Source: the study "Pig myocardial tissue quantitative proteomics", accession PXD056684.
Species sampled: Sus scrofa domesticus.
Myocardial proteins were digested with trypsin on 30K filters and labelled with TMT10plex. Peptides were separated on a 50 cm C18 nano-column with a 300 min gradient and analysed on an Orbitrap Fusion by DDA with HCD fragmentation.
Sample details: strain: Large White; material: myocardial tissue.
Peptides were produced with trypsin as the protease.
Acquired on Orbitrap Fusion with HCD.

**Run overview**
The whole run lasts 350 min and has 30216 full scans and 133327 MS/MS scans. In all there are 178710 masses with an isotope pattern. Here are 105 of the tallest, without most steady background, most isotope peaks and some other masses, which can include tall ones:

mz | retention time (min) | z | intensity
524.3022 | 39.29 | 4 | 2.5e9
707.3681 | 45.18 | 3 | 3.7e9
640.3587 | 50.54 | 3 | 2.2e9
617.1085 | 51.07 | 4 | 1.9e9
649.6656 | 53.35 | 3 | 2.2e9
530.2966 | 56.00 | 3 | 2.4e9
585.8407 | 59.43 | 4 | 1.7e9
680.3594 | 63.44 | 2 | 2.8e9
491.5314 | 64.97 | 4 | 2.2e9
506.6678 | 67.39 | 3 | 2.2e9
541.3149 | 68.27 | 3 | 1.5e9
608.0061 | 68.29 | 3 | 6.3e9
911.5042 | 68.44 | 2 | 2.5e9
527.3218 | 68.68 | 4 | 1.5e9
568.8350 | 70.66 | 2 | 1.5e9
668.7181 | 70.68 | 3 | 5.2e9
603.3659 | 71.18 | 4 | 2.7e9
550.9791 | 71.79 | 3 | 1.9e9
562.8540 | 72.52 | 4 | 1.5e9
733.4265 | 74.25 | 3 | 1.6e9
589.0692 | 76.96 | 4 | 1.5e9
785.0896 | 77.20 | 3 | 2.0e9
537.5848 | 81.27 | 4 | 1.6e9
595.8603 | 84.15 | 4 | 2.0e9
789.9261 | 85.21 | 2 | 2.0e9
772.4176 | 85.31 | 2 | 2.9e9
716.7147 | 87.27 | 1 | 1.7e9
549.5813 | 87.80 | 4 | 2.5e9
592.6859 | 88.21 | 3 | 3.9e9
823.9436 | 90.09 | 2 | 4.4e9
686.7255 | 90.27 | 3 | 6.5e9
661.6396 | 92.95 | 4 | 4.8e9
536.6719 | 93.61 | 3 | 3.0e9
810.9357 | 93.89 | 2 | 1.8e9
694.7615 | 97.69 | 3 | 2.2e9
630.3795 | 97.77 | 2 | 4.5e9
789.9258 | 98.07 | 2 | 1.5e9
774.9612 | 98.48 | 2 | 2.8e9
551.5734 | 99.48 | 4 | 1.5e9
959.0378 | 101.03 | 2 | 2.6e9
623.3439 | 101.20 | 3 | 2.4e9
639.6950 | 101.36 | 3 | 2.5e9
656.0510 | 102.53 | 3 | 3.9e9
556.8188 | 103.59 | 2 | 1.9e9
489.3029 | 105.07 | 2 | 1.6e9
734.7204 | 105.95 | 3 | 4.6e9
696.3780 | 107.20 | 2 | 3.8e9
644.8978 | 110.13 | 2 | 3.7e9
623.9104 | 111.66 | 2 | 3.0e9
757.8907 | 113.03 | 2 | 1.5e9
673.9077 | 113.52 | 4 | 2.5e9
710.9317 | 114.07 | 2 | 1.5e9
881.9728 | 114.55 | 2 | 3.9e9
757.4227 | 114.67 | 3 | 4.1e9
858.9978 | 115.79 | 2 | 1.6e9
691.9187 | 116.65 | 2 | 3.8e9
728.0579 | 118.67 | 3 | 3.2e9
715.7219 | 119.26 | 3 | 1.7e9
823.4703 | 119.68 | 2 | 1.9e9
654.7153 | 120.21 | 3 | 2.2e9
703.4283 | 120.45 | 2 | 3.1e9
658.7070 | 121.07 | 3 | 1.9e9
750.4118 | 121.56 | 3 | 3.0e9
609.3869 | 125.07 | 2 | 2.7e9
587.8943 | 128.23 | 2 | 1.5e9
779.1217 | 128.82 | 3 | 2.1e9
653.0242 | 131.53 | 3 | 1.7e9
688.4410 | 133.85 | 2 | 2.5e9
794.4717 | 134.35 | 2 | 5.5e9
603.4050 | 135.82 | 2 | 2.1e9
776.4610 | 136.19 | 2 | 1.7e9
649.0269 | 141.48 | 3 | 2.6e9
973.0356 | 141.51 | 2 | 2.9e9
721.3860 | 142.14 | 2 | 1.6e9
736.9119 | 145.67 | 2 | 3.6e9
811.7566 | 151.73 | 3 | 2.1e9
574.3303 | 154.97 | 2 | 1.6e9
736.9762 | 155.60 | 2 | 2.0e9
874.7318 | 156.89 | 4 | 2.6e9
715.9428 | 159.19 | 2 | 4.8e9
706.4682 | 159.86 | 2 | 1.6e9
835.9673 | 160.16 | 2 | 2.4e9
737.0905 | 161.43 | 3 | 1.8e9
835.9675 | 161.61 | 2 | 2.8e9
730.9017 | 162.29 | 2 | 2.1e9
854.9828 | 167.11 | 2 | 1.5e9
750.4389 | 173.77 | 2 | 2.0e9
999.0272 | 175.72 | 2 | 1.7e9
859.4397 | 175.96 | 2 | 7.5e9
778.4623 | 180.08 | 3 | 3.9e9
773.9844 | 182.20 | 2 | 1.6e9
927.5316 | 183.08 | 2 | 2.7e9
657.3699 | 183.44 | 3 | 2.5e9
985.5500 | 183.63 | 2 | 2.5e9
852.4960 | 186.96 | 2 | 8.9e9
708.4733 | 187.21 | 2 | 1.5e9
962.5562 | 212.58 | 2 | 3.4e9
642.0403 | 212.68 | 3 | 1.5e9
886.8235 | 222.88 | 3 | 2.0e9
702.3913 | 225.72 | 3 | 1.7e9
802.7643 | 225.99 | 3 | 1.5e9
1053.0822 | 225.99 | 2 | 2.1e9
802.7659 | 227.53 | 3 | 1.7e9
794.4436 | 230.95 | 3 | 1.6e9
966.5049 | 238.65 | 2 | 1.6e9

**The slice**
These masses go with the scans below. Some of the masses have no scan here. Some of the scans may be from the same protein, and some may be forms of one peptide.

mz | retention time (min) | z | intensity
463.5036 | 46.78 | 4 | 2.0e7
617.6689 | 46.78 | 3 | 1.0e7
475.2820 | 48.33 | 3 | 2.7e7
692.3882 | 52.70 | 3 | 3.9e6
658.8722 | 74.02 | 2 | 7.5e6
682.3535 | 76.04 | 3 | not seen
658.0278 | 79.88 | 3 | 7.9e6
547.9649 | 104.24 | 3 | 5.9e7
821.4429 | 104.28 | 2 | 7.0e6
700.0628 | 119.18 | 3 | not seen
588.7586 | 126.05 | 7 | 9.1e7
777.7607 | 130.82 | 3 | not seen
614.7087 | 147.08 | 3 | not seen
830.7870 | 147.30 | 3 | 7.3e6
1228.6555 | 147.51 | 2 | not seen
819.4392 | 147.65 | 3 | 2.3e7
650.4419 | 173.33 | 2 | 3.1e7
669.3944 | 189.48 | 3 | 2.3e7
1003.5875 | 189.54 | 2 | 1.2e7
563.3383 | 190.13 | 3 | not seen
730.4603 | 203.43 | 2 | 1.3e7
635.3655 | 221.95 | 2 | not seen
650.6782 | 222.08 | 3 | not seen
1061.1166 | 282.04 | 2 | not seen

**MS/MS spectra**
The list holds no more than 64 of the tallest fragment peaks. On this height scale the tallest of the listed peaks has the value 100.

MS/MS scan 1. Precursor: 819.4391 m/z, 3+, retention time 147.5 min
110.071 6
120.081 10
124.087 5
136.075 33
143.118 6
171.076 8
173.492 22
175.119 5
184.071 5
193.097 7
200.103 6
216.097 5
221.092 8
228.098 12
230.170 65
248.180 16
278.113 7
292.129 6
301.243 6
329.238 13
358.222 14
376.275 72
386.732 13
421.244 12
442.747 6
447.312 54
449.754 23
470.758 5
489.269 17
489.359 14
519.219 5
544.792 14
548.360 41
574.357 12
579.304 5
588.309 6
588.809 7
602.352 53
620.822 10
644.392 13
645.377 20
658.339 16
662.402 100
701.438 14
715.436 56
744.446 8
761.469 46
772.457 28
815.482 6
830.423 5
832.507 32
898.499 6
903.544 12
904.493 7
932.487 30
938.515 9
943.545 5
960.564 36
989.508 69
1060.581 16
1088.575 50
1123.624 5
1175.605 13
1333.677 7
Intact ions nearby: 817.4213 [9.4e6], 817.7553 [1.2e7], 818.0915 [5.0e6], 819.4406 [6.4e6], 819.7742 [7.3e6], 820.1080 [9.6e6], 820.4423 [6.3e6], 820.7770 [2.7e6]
Putative peptide: [+229.1629]-VC[+57.0215]LLGC[+57.0215]GVSTGYGAAVNTAK[+229.1629]
Assignment confidence: confident, 99%
Annotated peaks: 376.275: y1 +K[+229.1629], 447.312: y2 +A, 548.360: y3 +T, 662.402: y4 +N, 761.469: y5 +V, 832.507: y6 +A, 903.544: y7 +A, 960.564: y8 +G, 1123.624: y9 +Y, 329.238: b1 +[+229.1629]-V, 489.269: b2 +C[+57.0215], 602.352: b3 +L, 715.436: b4 +L, 772.457: b5 +G, 932.487: b6 +C[+57.0215], 989.508: b7 +G, 1088.575: b8 +V, 1175.605: b9 +S, 1333.677: b11 +TG, 644.392: y4-H2O, 645.377: y4-NH3, 744.446: y5-NH3, 815.482: y6-NH3, 943.545: y8-NH3, 301.243: a1, 574.357: a3, 904.493: a6, 1060.581: a8, 193.097: int. GY-CO, 200.103: int. GAA, 216.097: int. NT, 221.092: int. GY, 278.113: int. GYG, 292.129: int. YGA, 136.075: imm. Y, 230.170: intact tag

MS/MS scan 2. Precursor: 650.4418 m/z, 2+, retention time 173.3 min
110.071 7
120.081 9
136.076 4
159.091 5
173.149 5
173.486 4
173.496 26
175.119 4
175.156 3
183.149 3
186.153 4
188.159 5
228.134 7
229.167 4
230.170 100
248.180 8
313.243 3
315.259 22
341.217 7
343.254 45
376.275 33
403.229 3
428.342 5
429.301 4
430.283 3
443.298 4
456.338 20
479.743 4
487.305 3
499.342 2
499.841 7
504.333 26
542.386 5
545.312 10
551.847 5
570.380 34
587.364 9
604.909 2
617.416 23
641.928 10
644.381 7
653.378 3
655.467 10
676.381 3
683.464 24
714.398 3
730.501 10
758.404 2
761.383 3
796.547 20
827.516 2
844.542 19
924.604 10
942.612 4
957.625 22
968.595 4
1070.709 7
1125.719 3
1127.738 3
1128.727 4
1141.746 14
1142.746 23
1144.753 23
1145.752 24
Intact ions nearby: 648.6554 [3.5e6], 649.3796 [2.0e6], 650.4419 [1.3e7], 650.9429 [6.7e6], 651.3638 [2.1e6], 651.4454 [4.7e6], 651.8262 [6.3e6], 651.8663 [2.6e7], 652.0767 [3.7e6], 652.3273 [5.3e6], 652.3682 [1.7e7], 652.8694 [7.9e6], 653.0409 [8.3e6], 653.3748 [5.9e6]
Putative peptide: [+229.1629]-LLNLLQK[+229.1629]
Assignment confidence: confident, 99%
Annotated peaks: 376.275: y1 +K[+229.1629], 504.333: y2 +Q, 617.416: y3 +L, 730.501: y4 +L, 844.542: y5 +N, 957.625: y6 +L, 343.254: b1 +[+229.1629]-L, 456.338: b2 +L, 570.380: b3 +N, 683.464: b4 +L, 796.547: b5 +L, 924.604: b6 +Q, 487.305: y2-NH3, 827.516: y5-NH3, 315.259: a1, 428.342: a2, 542.386: a3, 655.467: a4, 641.928: precursor-NH3++, 228.134: int. LN, 341.217: int. LNL, 230.170: intact tag

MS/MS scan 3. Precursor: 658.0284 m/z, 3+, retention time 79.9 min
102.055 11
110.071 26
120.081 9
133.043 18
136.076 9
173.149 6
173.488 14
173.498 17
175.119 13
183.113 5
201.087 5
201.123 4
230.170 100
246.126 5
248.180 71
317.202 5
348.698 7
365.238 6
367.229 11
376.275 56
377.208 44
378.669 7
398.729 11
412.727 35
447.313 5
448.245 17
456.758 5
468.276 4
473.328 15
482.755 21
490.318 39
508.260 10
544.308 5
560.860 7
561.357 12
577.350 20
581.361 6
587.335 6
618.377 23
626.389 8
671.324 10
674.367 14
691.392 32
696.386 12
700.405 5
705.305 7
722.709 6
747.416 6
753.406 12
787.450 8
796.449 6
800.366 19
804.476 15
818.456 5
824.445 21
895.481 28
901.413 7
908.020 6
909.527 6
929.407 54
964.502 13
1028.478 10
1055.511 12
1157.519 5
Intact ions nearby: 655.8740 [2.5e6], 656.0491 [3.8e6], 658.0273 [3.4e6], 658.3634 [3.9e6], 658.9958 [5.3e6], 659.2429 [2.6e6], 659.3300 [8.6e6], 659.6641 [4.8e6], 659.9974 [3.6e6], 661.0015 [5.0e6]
Putative peptide: [+229.1629]-HTLDGAAC[+57.0215]LLNSNK[+229.1629]
Assignment confidence: confident, 99%
Annotated peaks: 376.275: y1 +K[+229.1629], 490.318: y2 +N, 577.350: y3 +S, 691.392: y4 +N, 804.476: y5 +L, 367.229: b1 +[+229.1629]-H, 468.276: b2 +T, 581.361: b3 +L, 696.386: b4 +D, 348.698: b4++, 753.406: b5 +G, 377.208: b5++, 824.445: b6 +A, 412.727: b6++, 895.481: b7 +A, 448.245: b7++, 1055.511: b8 +C[+57.0215], 674.367: y4-NH3, 787.450: y5-NH3, 796.449: a6, 110.071: imm. H, 133.043: imm. C(cam), 230.170: intact tag
Likely interfering peptide: [+229.1629]-YDYEEVEAEGANK[+229.1629], charge 3, m/z 659.00; its peaks: 508.260: b2, 561.357: y3, 618.377: y4, 671.324: b3, 747.416: y5, 800.366: b4, 818.456: y6, 929.407: b5, 1028.478: b6, 1157.519: b7

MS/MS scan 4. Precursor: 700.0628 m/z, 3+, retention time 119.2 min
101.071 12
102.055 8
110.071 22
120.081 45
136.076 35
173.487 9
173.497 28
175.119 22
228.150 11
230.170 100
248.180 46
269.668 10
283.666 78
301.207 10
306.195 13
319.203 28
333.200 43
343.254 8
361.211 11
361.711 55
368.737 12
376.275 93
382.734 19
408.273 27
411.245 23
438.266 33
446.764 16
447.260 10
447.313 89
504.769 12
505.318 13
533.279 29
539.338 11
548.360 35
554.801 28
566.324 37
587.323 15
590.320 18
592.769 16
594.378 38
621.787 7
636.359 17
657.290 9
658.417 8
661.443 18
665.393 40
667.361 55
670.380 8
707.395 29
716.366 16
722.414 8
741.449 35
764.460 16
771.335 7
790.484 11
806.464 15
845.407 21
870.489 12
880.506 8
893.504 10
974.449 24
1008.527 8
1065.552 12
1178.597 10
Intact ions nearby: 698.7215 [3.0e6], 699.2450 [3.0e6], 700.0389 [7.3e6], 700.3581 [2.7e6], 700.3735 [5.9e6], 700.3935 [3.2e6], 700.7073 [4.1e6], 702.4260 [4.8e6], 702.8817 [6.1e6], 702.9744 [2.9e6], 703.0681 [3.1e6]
Putative peptide: [+229.1629]-GLGHQVATDALVAMEK[+229.1629]
Assignment confidence: confident, 98%
Annotated peaks: 376.275: y1 +K[+229.1629], 505.318: y2 +E, 636.359: y3 +M, 707.395: y4 +A, 806.464: y5 +V, 722.414: b5, 361.711: b5++, 411.245: b6++ +V, 446.764: b7++ +A, 554.801: b9++ +TD, 590.320: b10++ +A, 101.071: imm. Q, 102.055: imm. E, 110.071: imm. H, 230.170: intact tag
Likely interfering peptide: [+229.1629]-LEDEEEM[+15.9949]NAELTAK[+229.1629], charge 3, m/z 699.35; its peaks: 447.313: y2, 548.360: y3, 587.323: b3, 661.443: y4, 716.366: b4, 790.484: y5, 845.407: b5, 974.449: b6

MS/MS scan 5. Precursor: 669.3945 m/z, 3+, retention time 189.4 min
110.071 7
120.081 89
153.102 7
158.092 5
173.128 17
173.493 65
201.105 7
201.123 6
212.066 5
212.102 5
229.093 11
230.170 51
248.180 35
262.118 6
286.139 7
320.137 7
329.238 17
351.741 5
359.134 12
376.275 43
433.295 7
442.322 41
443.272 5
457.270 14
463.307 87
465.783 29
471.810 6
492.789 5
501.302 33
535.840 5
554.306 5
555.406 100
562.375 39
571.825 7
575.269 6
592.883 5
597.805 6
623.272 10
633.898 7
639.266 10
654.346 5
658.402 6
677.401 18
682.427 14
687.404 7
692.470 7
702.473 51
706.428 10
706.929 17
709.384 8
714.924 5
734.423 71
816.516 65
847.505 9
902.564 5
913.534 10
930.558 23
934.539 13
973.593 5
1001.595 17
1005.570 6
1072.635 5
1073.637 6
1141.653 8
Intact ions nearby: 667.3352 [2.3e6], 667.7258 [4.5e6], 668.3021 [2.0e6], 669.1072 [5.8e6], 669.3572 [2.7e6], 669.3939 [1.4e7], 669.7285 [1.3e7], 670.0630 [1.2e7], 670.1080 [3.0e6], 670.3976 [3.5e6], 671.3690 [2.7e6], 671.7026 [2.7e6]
Putative peptide: [+229.1629]-VLLFNNAASLGDVSK[+229.1629]
Assignment confidence: confident, 99%
Annotated peaks: 376.275: y1 +K[+229.1629], 463.307: y2 +S, 562.375: y3 +V, 677.401: y4 +D, 734.423: y5 +G, 847.505: y6 +L, 934.539: y7 +S, 1005.570: y8 +A, 329.238: b1 +[+229.1629]-V, 442.322: b2 +L, 555.406: b3 +L, 702.473: b4 +F, 816.516: b5 +N, 930.558: b6 +N, 1001.595: b7 +A, 1072.635: b8 +A, 913.534: b6-NH3, 1141.653: b9-H2O, 902.564: a6, 173.128: int. SL-CO, 201.123: int. SL, 229.093: int. NN, 262.118: int. FN, 286.139: int. LGD, 120.081: imm. F, 230.170: intact tag, 1073.637: b8 13C

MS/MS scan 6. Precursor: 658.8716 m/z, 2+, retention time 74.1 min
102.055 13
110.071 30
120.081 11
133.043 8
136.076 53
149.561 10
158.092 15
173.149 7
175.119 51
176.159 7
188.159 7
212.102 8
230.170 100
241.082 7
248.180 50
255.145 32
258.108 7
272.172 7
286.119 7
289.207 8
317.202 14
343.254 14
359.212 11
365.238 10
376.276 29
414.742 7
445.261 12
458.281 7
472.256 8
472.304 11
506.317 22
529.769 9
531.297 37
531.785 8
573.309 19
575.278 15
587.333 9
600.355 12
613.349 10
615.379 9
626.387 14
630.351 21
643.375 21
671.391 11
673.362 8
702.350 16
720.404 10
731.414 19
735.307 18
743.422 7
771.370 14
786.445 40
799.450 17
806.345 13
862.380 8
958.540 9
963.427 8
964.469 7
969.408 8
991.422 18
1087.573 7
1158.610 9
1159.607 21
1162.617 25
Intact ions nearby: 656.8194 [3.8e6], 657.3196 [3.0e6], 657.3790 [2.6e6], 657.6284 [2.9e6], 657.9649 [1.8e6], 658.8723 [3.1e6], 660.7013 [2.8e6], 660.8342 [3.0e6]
Putative peptide: [+229.1629]-SVDISLGGSPR
Assignment confidence: confident, 99%
Annotated peaks: 175.119: y1 +R, 272.172: y2 +P, 673.362: y7, 786.445: y8 +I, 317.202: b1 +[+229.1629]-S, 531.297: b3 +VD, 731.414: b5 +IS, 958.540: b8 +LGG, 158.092: y1-NH3, 255.145: y2-NH3, 289.207: a1, 230.170: intact tag

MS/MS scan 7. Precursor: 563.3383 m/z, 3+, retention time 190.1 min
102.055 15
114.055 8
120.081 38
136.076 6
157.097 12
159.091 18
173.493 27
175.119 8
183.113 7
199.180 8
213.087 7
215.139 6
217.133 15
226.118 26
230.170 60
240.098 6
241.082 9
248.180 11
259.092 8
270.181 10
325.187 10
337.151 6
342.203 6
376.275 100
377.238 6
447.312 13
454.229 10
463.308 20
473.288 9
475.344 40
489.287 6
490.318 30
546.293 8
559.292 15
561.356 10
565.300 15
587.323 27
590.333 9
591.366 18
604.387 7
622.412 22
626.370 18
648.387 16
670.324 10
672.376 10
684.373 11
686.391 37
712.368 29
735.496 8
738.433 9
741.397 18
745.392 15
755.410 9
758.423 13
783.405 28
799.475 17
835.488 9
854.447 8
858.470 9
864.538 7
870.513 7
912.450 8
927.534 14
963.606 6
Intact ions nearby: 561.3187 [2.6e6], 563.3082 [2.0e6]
Putative peptide: [+229.1629]-IEDVIAGLSANK[+229.1629]
Assignment confidence: confident, 99%
Annotated peaks: 376.275: y1 +K[+229.1629], 490.318: y2 +N, 561.356: y3 +A, 648.387: y4 +S, 587.323: b3 +[+229.1629]-IED, 686.391: b4 +V, 799.475: b5 +I, 870.513: b6 +A, 927.534: b7 +G, 473.288: y2-NH3, 102.055: imm. E, 230.170: intact tag

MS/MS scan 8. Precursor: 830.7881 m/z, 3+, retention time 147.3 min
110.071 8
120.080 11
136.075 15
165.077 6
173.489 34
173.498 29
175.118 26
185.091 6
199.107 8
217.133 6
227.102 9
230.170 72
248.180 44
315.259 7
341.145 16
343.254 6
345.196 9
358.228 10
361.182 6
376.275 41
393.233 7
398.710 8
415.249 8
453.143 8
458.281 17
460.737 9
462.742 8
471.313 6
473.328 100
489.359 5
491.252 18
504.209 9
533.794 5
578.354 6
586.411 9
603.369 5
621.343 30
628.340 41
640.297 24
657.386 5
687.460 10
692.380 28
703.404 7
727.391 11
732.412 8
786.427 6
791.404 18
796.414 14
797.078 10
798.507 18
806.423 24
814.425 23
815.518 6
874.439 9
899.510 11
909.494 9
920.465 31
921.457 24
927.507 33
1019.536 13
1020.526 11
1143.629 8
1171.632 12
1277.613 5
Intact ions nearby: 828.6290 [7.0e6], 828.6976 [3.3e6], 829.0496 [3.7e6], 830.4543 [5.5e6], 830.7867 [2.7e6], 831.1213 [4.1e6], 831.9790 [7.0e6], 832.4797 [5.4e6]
Putative peptide: [+229.1629]-QGPSQSLPFPENYQTLPK[+229.1629] picked at isotope +1
Assignment confidence: confident, 99%
Annotated peaks: 376.275: y1 +K[+229.1629], 473.328: y2 +P, 586.411: y3 +L, 687.460: y4 +T, 815.518: y5 +Q, 358.228: b1 +[+229.1629]-Q, 415.249: b2 +G, 727.391: b5 +PSQ, 814.425: b6 +S, 927.507: b7 +L, 1171.632: b9 +PF, 796.414: b6-H2O, 909.494: b7-H2O, 786.427: a6, 899.510: a7, 1143.629: a9, 341.145: int. PEN, 504.209: int. PENY, 120.080: imm. F, 136.075: imm. Y, 230.170: intact tag

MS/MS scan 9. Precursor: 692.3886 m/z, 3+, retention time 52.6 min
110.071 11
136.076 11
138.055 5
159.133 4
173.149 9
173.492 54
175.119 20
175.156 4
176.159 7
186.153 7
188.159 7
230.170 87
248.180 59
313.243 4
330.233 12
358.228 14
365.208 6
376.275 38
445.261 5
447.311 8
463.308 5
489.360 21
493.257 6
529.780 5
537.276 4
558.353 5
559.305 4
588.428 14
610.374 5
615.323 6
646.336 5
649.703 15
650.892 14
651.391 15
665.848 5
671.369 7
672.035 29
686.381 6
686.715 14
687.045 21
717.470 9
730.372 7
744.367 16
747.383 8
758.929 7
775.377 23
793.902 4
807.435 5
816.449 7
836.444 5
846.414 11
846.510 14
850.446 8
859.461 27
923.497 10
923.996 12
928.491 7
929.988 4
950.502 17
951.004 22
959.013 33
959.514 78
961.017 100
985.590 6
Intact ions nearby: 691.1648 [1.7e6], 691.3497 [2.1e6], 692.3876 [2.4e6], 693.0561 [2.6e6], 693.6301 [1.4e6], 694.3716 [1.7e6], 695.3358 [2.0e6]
Putative peptide: [+229.1629]-QSNSEANLREEVLK[+229.1629]
Assignment confidence: confident, 99%
Annotated peaks: 376.275: y1 +K[+229.1629], 489.360: y2 +L, 588.428: y3 +V, 717.470: y4 +E, 846.510: y5 +E, 558.353: y7++ +LR, 650.892: y9++ +AN, 758.929: y11++ +SE, 859.461: y13++ +SN, 358.228: b1 +[+229.1629]-Q, 445.261: b2 +S, 559.305: b3 +N, 646.336: b4 +S, 775.377: b5 +E, 846.414: b6 +A, 615.323: b9++ +NLR, 744.367: b11++ +EE, 793.902: b12++ +V, 850.446: b13++ +L, 985.590: y6-NH3, 807.435: y12-NH3++, 330.233: a1, 747.383: a5, 686.381: precursor-H2O+++, 686.715: precursor-NH3+++, 230.170: intact tag, 651.391: y9++ 13C, 687.045: precursor-NH3+++ 13C

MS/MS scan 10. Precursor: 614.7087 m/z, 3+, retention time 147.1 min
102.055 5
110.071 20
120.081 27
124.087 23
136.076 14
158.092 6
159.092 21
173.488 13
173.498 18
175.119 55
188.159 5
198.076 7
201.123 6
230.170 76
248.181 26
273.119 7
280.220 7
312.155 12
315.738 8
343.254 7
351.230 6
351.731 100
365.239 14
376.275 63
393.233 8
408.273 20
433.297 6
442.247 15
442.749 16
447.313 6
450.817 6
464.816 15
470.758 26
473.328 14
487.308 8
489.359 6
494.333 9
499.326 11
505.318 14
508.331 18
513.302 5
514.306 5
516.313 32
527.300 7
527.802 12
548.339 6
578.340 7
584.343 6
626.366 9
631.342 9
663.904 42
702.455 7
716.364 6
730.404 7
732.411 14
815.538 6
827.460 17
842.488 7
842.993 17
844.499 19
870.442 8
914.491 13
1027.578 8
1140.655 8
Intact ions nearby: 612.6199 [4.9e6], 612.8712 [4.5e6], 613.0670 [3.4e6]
Putative peptide: [+229.1629]-K[+229.1629]DILSPVDIIDR
Assignment confidence: confident, 99%
Annotated peaks: 175.119: y1 +R, 516.313: y4 +IID, 631.342: y5 +D, 730.404: y6 +V, 827.460: y7 +P, 914.491: y8 +S, 1027.578: y9 +L, 1140.655: y10 +I, 702.455: b2 +[+229.1629]-K[+229.1629]D, 351.731: b2++, 815.538: b3 +I, 408.273: b3++, 464.816: b4++ +L, 508.331: b5++ +S, 663.904: b8++ +PVD, 158.092: y1-NH3, 273.119: y2-NH3, 499.326: b5-H2O++, 548.339: b6-NH3++, 312.155: int. PVD, 230.170: intact tag

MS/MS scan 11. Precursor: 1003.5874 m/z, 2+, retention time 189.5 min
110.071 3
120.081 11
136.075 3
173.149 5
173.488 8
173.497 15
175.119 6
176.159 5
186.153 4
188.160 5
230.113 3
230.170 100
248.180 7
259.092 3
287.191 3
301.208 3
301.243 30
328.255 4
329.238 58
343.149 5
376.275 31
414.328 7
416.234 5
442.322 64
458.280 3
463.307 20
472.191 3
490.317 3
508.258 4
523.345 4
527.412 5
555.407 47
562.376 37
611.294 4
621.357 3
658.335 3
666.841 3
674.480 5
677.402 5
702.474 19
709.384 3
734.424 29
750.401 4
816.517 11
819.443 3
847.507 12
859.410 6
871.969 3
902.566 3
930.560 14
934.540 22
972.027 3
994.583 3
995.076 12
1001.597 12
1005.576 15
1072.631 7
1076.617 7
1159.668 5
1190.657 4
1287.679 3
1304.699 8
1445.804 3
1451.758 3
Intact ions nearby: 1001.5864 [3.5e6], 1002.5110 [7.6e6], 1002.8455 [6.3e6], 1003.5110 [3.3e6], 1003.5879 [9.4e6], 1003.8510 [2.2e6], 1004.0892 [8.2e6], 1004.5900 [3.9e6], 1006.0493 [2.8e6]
Same neutral mass as scan 5, in a different charge state and at about the same time. Shared peaks include scan 5's y1, y2, y3, y4, y5, y6, y7 and y8.
Putative peptide: [+229.1629]-VLLFNNAASLGDVSK[+229.1629]
Assignment confidence: confident, 99%
Annotated peaks: 376.275: y1 +K[+229.1629], 463.307: y2 +S, 562.376: y3 +V, 677.402: y4 +D, 734.424: y5 +G, 847.507: y6 +L, 934.540: y7 +S, 1005.576: y8 +A, 1076.617: y9 +A, 1190.657: y10 +N, 1304.699: y11 +N, 1451.758: y12 +F, 329.238: b1 +[+229.1629]-V, 442.322: b2 +L, 555.407: b3 +L, 702.474: b4 +F, 816.517: b5 +N, 930.560: b6 +N, 1001.597: b7 +A, 1072.631: b8 +A, 1159.668: b9 +S, 1287.679: y11-NH3, 301.243: a1, 414.328: a2, 527.412: a3, 674.480: a4, 902.566: a6, 994.583: precursor-H2O++, 995.076: precursor-NH3++, 230.113: int. AAS, 120.081: imm. F, 230.170: intact tag

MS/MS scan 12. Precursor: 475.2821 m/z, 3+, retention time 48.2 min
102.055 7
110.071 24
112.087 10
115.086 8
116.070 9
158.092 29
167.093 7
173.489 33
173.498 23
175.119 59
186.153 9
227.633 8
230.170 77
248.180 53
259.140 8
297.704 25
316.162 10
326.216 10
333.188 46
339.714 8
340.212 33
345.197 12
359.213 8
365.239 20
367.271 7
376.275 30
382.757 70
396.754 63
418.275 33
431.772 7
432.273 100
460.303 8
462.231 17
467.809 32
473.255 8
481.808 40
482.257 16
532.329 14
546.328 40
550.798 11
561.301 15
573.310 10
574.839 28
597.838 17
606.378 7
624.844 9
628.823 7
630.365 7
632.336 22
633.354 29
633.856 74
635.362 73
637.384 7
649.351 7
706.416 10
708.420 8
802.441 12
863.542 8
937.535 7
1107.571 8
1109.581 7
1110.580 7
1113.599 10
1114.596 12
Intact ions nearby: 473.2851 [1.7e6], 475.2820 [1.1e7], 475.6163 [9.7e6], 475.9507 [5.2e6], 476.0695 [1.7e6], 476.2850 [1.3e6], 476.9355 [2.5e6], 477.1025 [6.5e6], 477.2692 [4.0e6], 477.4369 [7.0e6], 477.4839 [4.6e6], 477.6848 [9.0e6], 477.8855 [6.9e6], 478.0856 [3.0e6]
Putative peptide: [+229.1629]-EFK[+229.1629]VTDAR
Assignment confidence: fairly confident, 95%
Annotated peaks: 175.119: y1 +R, 462.231: y4 +TDA, 561.301: y5 +V, 359.213: b1 +[+229.1629]-E, 863.542: b3 +FK[+229.1629], 432.273: b3++, 481.808: b4++ +V, 532.329: b5++ +T, 158.092: y1-NH3, 102.055: imm. E, 112.087: imm. R-NH3, 230.170: intact tag

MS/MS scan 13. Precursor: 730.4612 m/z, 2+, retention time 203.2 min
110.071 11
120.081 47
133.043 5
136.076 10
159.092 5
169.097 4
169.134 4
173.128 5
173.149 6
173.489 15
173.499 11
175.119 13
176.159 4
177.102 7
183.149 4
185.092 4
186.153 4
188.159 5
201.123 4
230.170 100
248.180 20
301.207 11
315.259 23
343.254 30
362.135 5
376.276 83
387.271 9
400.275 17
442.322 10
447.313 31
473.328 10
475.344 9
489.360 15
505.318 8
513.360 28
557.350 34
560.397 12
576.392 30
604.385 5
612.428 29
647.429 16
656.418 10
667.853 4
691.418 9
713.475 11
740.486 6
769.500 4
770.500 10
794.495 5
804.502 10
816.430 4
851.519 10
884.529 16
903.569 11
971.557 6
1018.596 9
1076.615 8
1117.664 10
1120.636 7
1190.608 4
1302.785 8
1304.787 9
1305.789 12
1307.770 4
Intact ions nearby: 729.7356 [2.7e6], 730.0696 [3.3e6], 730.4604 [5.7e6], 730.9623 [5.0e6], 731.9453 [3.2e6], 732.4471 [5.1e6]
Putative peptide: [+229.1629]-IVDVLDSIK[+229.1629]
Assignment confidence: confident, 99%
Annotated peaks: 376.276: y1 +K[+229.1629], 489.360: y2 +I, 576.392: y3 +S, 691.418: y4 +D, 804.502: y5 +L, 903.569: y6 +V, 1018.596: y7 +D, 1117.664: y8 +V, 343.254: b1 +[+229.1629]-I, 442.322: b2 +V, 557.350: b3 +D, 656.418: b4 +V, 769.500: b5 +L, 884.529: b6 +D, 971.557: b7 +S, 315.259: a1, 230.170: intact tag
Likely interfering peptide: [+229.1629]-AVLVTGC[+57.0215]DSGFGFSLAK[+229.1629], charge 3, m/z 729.73; its peaks: 400.275: b2, 447.313: y2, 513.360: b3, 560.397: y3, 612.428: b4, 647.429: y4, 713.475: b5, 770.500: b6, 794.495: y5, 851.519: y6

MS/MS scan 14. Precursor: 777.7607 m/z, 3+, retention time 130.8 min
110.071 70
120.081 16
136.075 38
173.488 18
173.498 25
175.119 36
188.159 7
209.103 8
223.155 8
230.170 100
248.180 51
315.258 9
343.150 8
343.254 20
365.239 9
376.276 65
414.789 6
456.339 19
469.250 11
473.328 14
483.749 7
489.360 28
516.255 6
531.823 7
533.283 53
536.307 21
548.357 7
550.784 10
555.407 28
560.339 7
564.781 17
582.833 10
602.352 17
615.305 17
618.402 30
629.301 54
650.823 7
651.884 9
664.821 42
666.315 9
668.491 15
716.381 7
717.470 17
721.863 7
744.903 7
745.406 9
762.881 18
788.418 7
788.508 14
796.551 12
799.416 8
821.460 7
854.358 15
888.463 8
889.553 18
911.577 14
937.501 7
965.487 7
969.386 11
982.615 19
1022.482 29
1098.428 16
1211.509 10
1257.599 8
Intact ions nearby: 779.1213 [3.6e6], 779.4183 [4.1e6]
Putative peptide: not identified
Some peaks fit a peptide that may have been co-isolated: [+229.1629]-RTEEGYYEAITAVELK[+229.1629], charge 3, m/z 777.43; its peaks: 376.276: y1, 489.360: y2, 618.402: y3, 717.470: y4, 745.406: b4, 788.508: y5, 889.553: y6, 965.487: b6, 1257.599: b8

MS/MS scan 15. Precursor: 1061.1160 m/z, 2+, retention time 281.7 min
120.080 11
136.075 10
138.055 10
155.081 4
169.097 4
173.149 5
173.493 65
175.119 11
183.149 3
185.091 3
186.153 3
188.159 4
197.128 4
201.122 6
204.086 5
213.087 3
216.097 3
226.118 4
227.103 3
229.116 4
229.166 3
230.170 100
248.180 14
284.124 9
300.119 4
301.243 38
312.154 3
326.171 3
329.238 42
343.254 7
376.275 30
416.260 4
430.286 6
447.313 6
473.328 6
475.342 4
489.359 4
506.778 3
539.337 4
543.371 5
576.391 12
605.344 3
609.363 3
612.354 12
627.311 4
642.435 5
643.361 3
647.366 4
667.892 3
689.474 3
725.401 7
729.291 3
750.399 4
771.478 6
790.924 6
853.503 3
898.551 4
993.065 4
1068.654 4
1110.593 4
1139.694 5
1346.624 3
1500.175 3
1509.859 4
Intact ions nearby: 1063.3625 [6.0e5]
Putative peptide: [+229.1629]-VPADLGAEAGLQQLLGALR
Assignment confidence: confident, 99%
Annotated peaks: 175.119: y1 +R, 416.260: y4 +GAL, 642.435: y6 +LL, 898.551: y8 +QQ, 1068.654: y10 +GL, 1139.694: y11 +A, 1509.859: y15, 329.238: b1 +[+229.1629]-V, 612.354: b4 +PAD, 853.503: b7 +LGA, 1110.593: b10 +EAG, 301.243: a1, 284.124: int. PAD, 230.170: intact tag

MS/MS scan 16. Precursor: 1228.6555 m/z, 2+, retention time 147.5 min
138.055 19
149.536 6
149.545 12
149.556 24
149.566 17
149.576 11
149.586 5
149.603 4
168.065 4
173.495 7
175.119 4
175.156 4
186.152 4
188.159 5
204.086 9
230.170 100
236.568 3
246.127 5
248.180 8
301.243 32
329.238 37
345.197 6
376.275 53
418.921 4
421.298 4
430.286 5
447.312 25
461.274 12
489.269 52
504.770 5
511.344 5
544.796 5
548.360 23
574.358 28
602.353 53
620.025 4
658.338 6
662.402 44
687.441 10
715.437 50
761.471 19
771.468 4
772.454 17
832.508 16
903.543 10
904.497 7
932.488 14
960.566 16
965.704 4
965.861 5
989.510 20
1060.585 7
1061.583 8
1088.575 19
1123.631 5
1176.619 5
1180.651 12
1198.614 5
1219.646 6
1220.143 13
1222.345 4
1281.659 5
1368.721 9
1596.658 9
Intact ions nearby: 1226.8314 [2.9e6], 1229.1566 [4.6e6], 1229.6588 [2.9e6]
The same neutral mass as scan 1, in a different charge state and at about the same time. Recurring here: that scan's y2, y3, y4, y5, y6, y7, y8 and y9.
Putative peptide: [+229.1629]-VC[+57.0215]LLGC[+57.0215]GVSTGYGAAVNTAK[+229.1629]
Assignment confidence: confident, 99%
Annotated peaks: 376.275: y1 +K[+229.1629], 447.312: y2 +A, 548.360: y3 +T, 662.402: y4 +N, 761.471: y5 +V, 832.508: y6 +A, 903.543: y7 +A, 960.566: y8 +G, 1123.631: y9 +Y, 1180.651: y10 +G, 1368.721: y12 +ST, 329.238: b1 +[+229.1629]-V, 489.269: b2 +C[+57.0215], 602.353: b3 +L, 715.437: b4 +L, 772.454: b5 +G, 932.488: b6 +C[+57.0215], 989.510: b7 +G, 1088.575: b8 +V, 430.286: y2-NH3, 301.243: a1, 461.274: a2, 574.358: a3, 687.441: a4, 904.497: a6, 1060.585: a8, 1219.646: precursor-H2O++, 1220.143: precursor-NH3++, 230.170: intact tag, 1061.583: a8 13C

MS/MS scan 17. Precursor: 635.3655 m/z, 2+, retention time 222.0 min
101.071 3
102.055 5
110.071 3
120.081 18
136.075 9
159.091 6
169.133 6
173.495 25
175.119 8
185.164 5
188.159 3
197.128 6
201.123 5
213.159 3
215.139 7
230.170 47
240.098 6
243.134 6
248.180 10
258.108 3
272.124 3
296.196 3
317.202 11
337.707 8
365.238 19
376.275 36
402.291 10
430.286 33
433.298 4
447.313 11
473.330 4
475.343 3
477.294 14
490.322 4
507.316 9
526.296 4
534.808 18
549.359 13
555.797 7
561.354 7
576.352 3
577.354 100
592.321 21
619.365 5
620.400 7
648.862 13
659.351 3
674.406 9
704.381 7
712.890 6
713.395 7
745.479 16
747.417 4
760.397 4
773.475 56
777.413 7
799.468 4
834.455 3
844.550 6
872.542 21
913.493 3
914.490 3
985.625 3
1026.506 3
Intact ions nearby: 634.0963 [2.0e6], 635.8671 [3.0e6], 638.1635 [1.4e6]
Putative peptide: unknown

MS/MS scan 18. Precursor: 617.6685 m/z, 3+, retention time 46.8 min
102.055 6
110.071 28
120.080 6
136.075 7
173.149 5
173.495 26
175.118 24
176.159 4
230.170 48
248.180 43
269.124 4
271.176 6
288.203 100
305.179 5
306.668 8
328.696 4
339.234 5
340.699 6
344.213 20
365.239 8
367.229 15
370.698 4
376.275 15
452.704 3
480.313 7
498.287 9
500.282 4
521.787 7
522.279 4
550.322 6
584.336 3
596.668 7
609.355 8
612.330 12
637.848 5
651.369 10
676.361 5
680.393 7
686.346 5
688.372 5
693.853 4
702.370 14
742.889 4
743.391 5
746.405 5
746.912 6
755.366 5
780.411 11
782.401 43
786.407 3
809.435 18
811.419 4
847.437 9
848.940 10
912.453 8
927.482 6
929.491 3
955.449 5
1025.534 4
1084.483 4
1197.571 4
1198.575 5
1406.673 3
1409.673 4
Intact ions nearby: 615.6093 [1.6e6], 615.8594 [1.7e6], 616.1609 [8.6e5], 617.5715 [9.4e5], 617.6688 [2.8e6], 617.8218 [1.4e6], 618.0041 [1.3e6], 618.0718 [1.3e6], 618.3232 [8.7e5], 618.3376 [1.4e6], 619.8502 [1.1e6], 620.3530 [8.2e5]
Putative peptide: [+229.1629]-HLEAELGSERPDLR
Assignment confidence: confident, 99%
Annotated peaks: 175.118: y1 +R, 288.203: y2 +L, 500.282: y4 +PD, 328.696: y5++ +R, 521.787: y9++, 686.346: y12++ +EAE, 742.889: y13++ +L, 367.229: b1 +[+229.1629]-H, 480.313: b2 +L, 609.355: b3 +E, 305.179: b3++, 680.393: b4 +A, 340.699: b4++, 809.435: b5 +E, 676.361: b10++, 782.401: b12++ +PD, 271.176: y2-NH3, 912.453: y8-NH3, 1025.534: y9-NH3, 339.234: a1, 102.055: imm. E, 110.071: imm. H, 230.170: intact tag, 743.391: y13++ 13C

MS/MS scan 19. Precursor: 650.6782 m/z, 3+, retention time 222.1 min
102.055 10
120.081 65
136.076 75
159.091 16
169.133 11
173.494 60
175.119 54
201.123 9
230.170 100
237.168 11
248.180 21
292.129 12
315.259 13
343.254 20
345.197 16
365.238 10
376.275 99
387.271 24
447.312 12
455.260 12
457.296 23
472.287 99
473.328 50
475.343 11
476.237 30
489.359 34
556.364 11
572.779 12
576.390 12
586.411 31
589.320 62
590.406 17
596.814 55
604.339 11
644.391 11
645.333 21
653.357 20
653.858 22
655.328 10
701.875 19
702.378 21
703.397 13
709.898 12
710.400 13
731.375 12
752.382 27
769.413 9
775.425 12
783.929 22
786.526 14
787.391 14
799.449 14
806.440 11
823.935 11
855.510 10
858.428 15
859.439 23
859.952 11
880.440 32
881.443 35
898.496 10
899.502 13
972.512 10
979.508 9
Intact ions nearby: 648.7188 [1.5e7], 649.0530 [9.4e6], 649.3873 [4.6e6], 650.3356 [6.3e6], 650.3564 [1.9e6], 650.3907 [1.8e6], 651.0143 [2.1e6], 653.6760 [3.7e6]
Putative peptide: [+229.1629]-DMIYQVLAAEDPSLR
Assignment confidence: confident, 99%
Annotated peaks: 175.119: y1 +R, 472.287: y4 +PSL, 787.391: y7 +AED, 858.428: y8 +A, 345.197: b1 +[+229.1629]-D, 476.237: b2 +M, 589.320: b3 +I, 752.382: b4 +Y, 880.440: b5 +Q, 979.508: b6 +V, 455.260: y4-NH3, 102.055: imm. E, 136.076: imm. Y, 230.170: intact tag, 881.443: b5 13C

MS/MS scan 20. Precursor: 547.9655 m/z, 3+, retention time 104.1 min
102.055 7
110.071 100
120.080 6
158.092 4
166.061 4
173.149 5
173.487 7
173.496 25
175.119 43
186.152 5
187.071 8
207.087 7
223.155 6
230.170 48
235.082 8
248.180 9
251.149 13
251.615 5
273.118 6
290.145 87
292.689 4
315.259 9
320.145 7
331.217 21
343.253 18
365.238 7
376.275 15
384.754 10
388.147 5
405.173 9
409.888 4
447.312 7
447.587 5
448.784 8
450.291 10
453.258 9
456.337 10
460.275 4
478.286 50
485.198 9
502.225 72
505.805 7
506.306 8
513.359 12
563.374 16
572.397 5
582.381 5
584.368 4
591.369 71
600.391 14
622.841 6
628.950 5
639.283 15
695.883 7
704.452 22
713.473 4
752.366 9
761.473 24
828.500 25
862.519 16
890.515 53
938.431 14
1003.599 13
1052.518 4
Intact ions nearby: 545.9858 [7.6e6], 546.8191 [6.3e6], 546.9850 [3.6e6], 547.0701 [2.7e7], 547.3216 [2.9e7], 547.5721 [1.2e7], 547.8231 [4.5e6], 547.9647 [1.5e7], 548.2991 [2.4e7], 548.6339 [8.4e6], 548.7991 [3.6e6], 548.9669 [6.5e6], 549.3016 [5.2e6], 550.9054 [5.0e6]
Putative peptide: [+229.1629]-TFIIGELHPDDR
Assignment confidence: confident, 99%
Annotated peaks: 175.119: y1 +R, 290.145: y2 +D, 405.173: y3 +D, 502.225: y4 +P, 251.615: y4++, 639.283: y5 +H, 320.145: y5++, 752.366: y6 +L, 938.431: y8 +GE, 331.217: b1 +[+229.1629]-T, 478.286: b2 +F, 591.369: b3 +I, 704.452: b4 +I, 761.473: b5 +G, 890.515: b6 +E, 1003.599: b7 +L, 158.092: y1-NH3, 273.118: y2-NH3, 388.147: y3-NH3, 485.198: y4-NH3, 460.275: b2-H2O, 450.291: a2, 563.374: a3, 862.519: a6, 187.071: int. GE, 223.155: int. LH-CO, 251.149: int. LH, 102.055: imm. E, 110.071: imm. H, 120.080: imm. F, 230.170: intact tag

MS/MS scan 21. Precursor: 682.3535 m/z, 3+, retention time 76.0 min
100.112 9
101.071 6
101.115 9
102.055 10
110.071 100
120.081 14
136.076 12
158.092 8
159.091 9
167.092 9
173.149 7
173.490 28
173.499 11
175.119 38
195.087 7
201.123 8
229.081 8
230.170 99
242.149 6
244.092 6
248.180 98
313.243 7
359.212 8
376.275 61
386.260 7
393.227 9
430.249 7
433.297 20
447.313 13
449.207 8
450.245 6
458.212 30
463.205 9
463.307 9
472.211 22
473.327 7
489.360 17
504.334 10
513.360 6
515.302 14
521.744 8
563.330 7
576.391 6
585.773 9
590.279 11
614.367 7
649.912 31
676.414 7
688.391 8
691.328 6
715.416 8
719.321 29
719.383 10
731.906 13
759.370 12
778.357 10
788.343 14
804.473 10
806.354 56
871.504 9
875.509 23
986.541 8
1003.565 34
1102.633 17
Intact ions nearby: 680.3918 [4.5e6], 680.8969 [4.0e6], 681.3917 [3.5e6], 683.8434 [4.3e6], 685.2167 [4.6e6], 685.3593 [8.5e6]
Putative peptide: [+229.1629]-EAC[+57.0215]ESHVQAQILQFR
Assignment confidence: confident, 99%
Annotated peaks: 175.119: y1 +R, 450.245: y3 +QF, 563.330: y4 +L, 676.414: y5 +I, 804.473: y6 +Q, 875.509: y7 +A, 1003.565: y8 +Q, 1102.633: y9 +V, 359.212: b1 +[+229.1629]-E, 430.249: b2 +A, 590.279: b3 +C[+57.0215], 719.321: b4 +E, 806.354: b5 +S, 472.211: b6++ +H, 521.744: b7++ +V, 585.773: b8++ +Q, 158.092: y1-NH3, 986.541: y8-NH3, 719.383: y12-H2O++, 788.343: b5-H2O, 463.205: b6-H2O++, 691.328: a4, 778.357: a5, 242.149: int. QI, 101.071: imm. Q, 102.055: imm. E, 110.071: imm. H, 120.081: imm. F, 230.170: intact tag

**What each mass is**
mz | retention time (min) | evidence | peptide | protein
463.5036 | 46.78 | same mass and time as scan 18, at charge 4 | [+229.1629]-HLEAELGSERPDLR | SPR
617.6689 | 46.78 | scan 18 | [+229.1629]-HLEAELGSERPDLR | SPR
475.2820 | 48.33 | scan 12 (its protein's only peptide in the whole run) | [+229.1629]-EFK[+229.1629]VTDAR | Receptor-type tyrosine-protein phosphatase S (A0A8D0XAQ9) (rests on one peptide)
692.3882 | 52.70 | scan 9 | [+229.1629]-QSNSEANLREEVLK[+229.1629] | PDCD6IP
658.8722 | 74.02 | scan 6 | [+229.1629]-SVDISLGGSPR | PLEKHA7
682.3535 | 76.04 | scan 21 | [+229.1629]-EAC[+57.0215]ESHVQAQILQFR | CUL4A
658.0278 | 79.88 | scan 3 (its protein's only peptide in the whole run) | [+229.1629]-HTLDGAAC[+57.0215]LLNSNK[+229.1629] | MOB4 (rests on one peptide)
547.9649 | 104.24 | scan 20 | [+229.1629]-TFIIGELHPDDR | CYB5A
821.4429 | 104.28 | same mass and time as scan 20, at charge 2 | [+229.1629]-TFIIGELHPDDR | CYB5A
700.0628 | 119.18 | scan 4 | [+229.1629]-GLGHQVATDALVAMEK[+229.1629] | RTCB
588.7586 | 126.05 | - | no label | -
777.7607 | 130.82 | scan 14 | no label | -
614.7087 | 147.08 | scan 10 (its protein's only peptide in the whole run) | [+229.1629]-K[+229.1629]DILSPVDIIDR | PLPP3 (rests on one peptide)
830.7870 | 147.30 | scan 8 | [+229.1629]-QGPSQSLPFPENYQTLPK[+229.1629] picked at isotope +1 | PLEKHA7
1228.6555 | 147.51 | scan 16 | [+229.1629]-VC[+57.0215]LLGC[+57.0215]GVSTGYGAAVNTAK[+229.1629] | ADH5
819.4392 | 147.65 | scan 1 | [+229.1629]-VC[+57.0215]LLGC[+57.0215]GVSTGYGAAVNTAK[+229.1629] | ADH5
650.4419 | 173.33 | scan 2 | [+229.1629]-LLNLLQK[+229.1629] | SPR
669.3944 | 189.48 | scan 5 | [+229.1629]-VLLFNNAASLGDVSK[+229.1629] | SPR
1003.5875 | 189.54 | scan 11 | [+229.1629]-VLLFNNAASLGDVSK[+229.1629] | SPR
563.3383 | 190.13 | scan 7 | [+229.1629]-IEDVIAGLSANK[+229.1629] | PLEKHA7
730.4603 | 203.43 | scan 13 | [+229.1629]-IVDVLDSIK[+229.1629] | CA2
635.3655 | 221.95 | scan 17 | no label | -
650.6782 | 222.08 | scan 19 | [+229.1629]-DMIYQVLAAEDPSLR | SPR
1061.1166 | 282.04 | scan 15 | [+229.1629]-VPADLGAEAGLQQLLGALR | SPR

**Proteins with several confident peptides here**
- Scans 2, 5, 11, 15, 18 and 19: 5 peptides of Sepiapterin reductase (SPR, A0A480ZCU6). These scans cover residues 55-68, 72-90, 101-115, 184-198 and 247-253 of its 266 residues.
- Scans 6, 7 and 8: 3 peptides of Pleckstrin homology domain-containing family A member 7 (PLEKHA7, A0A8D1ETR1). These scans cover residues 503-520, 649-659 and 860-871 of its 1342 residues.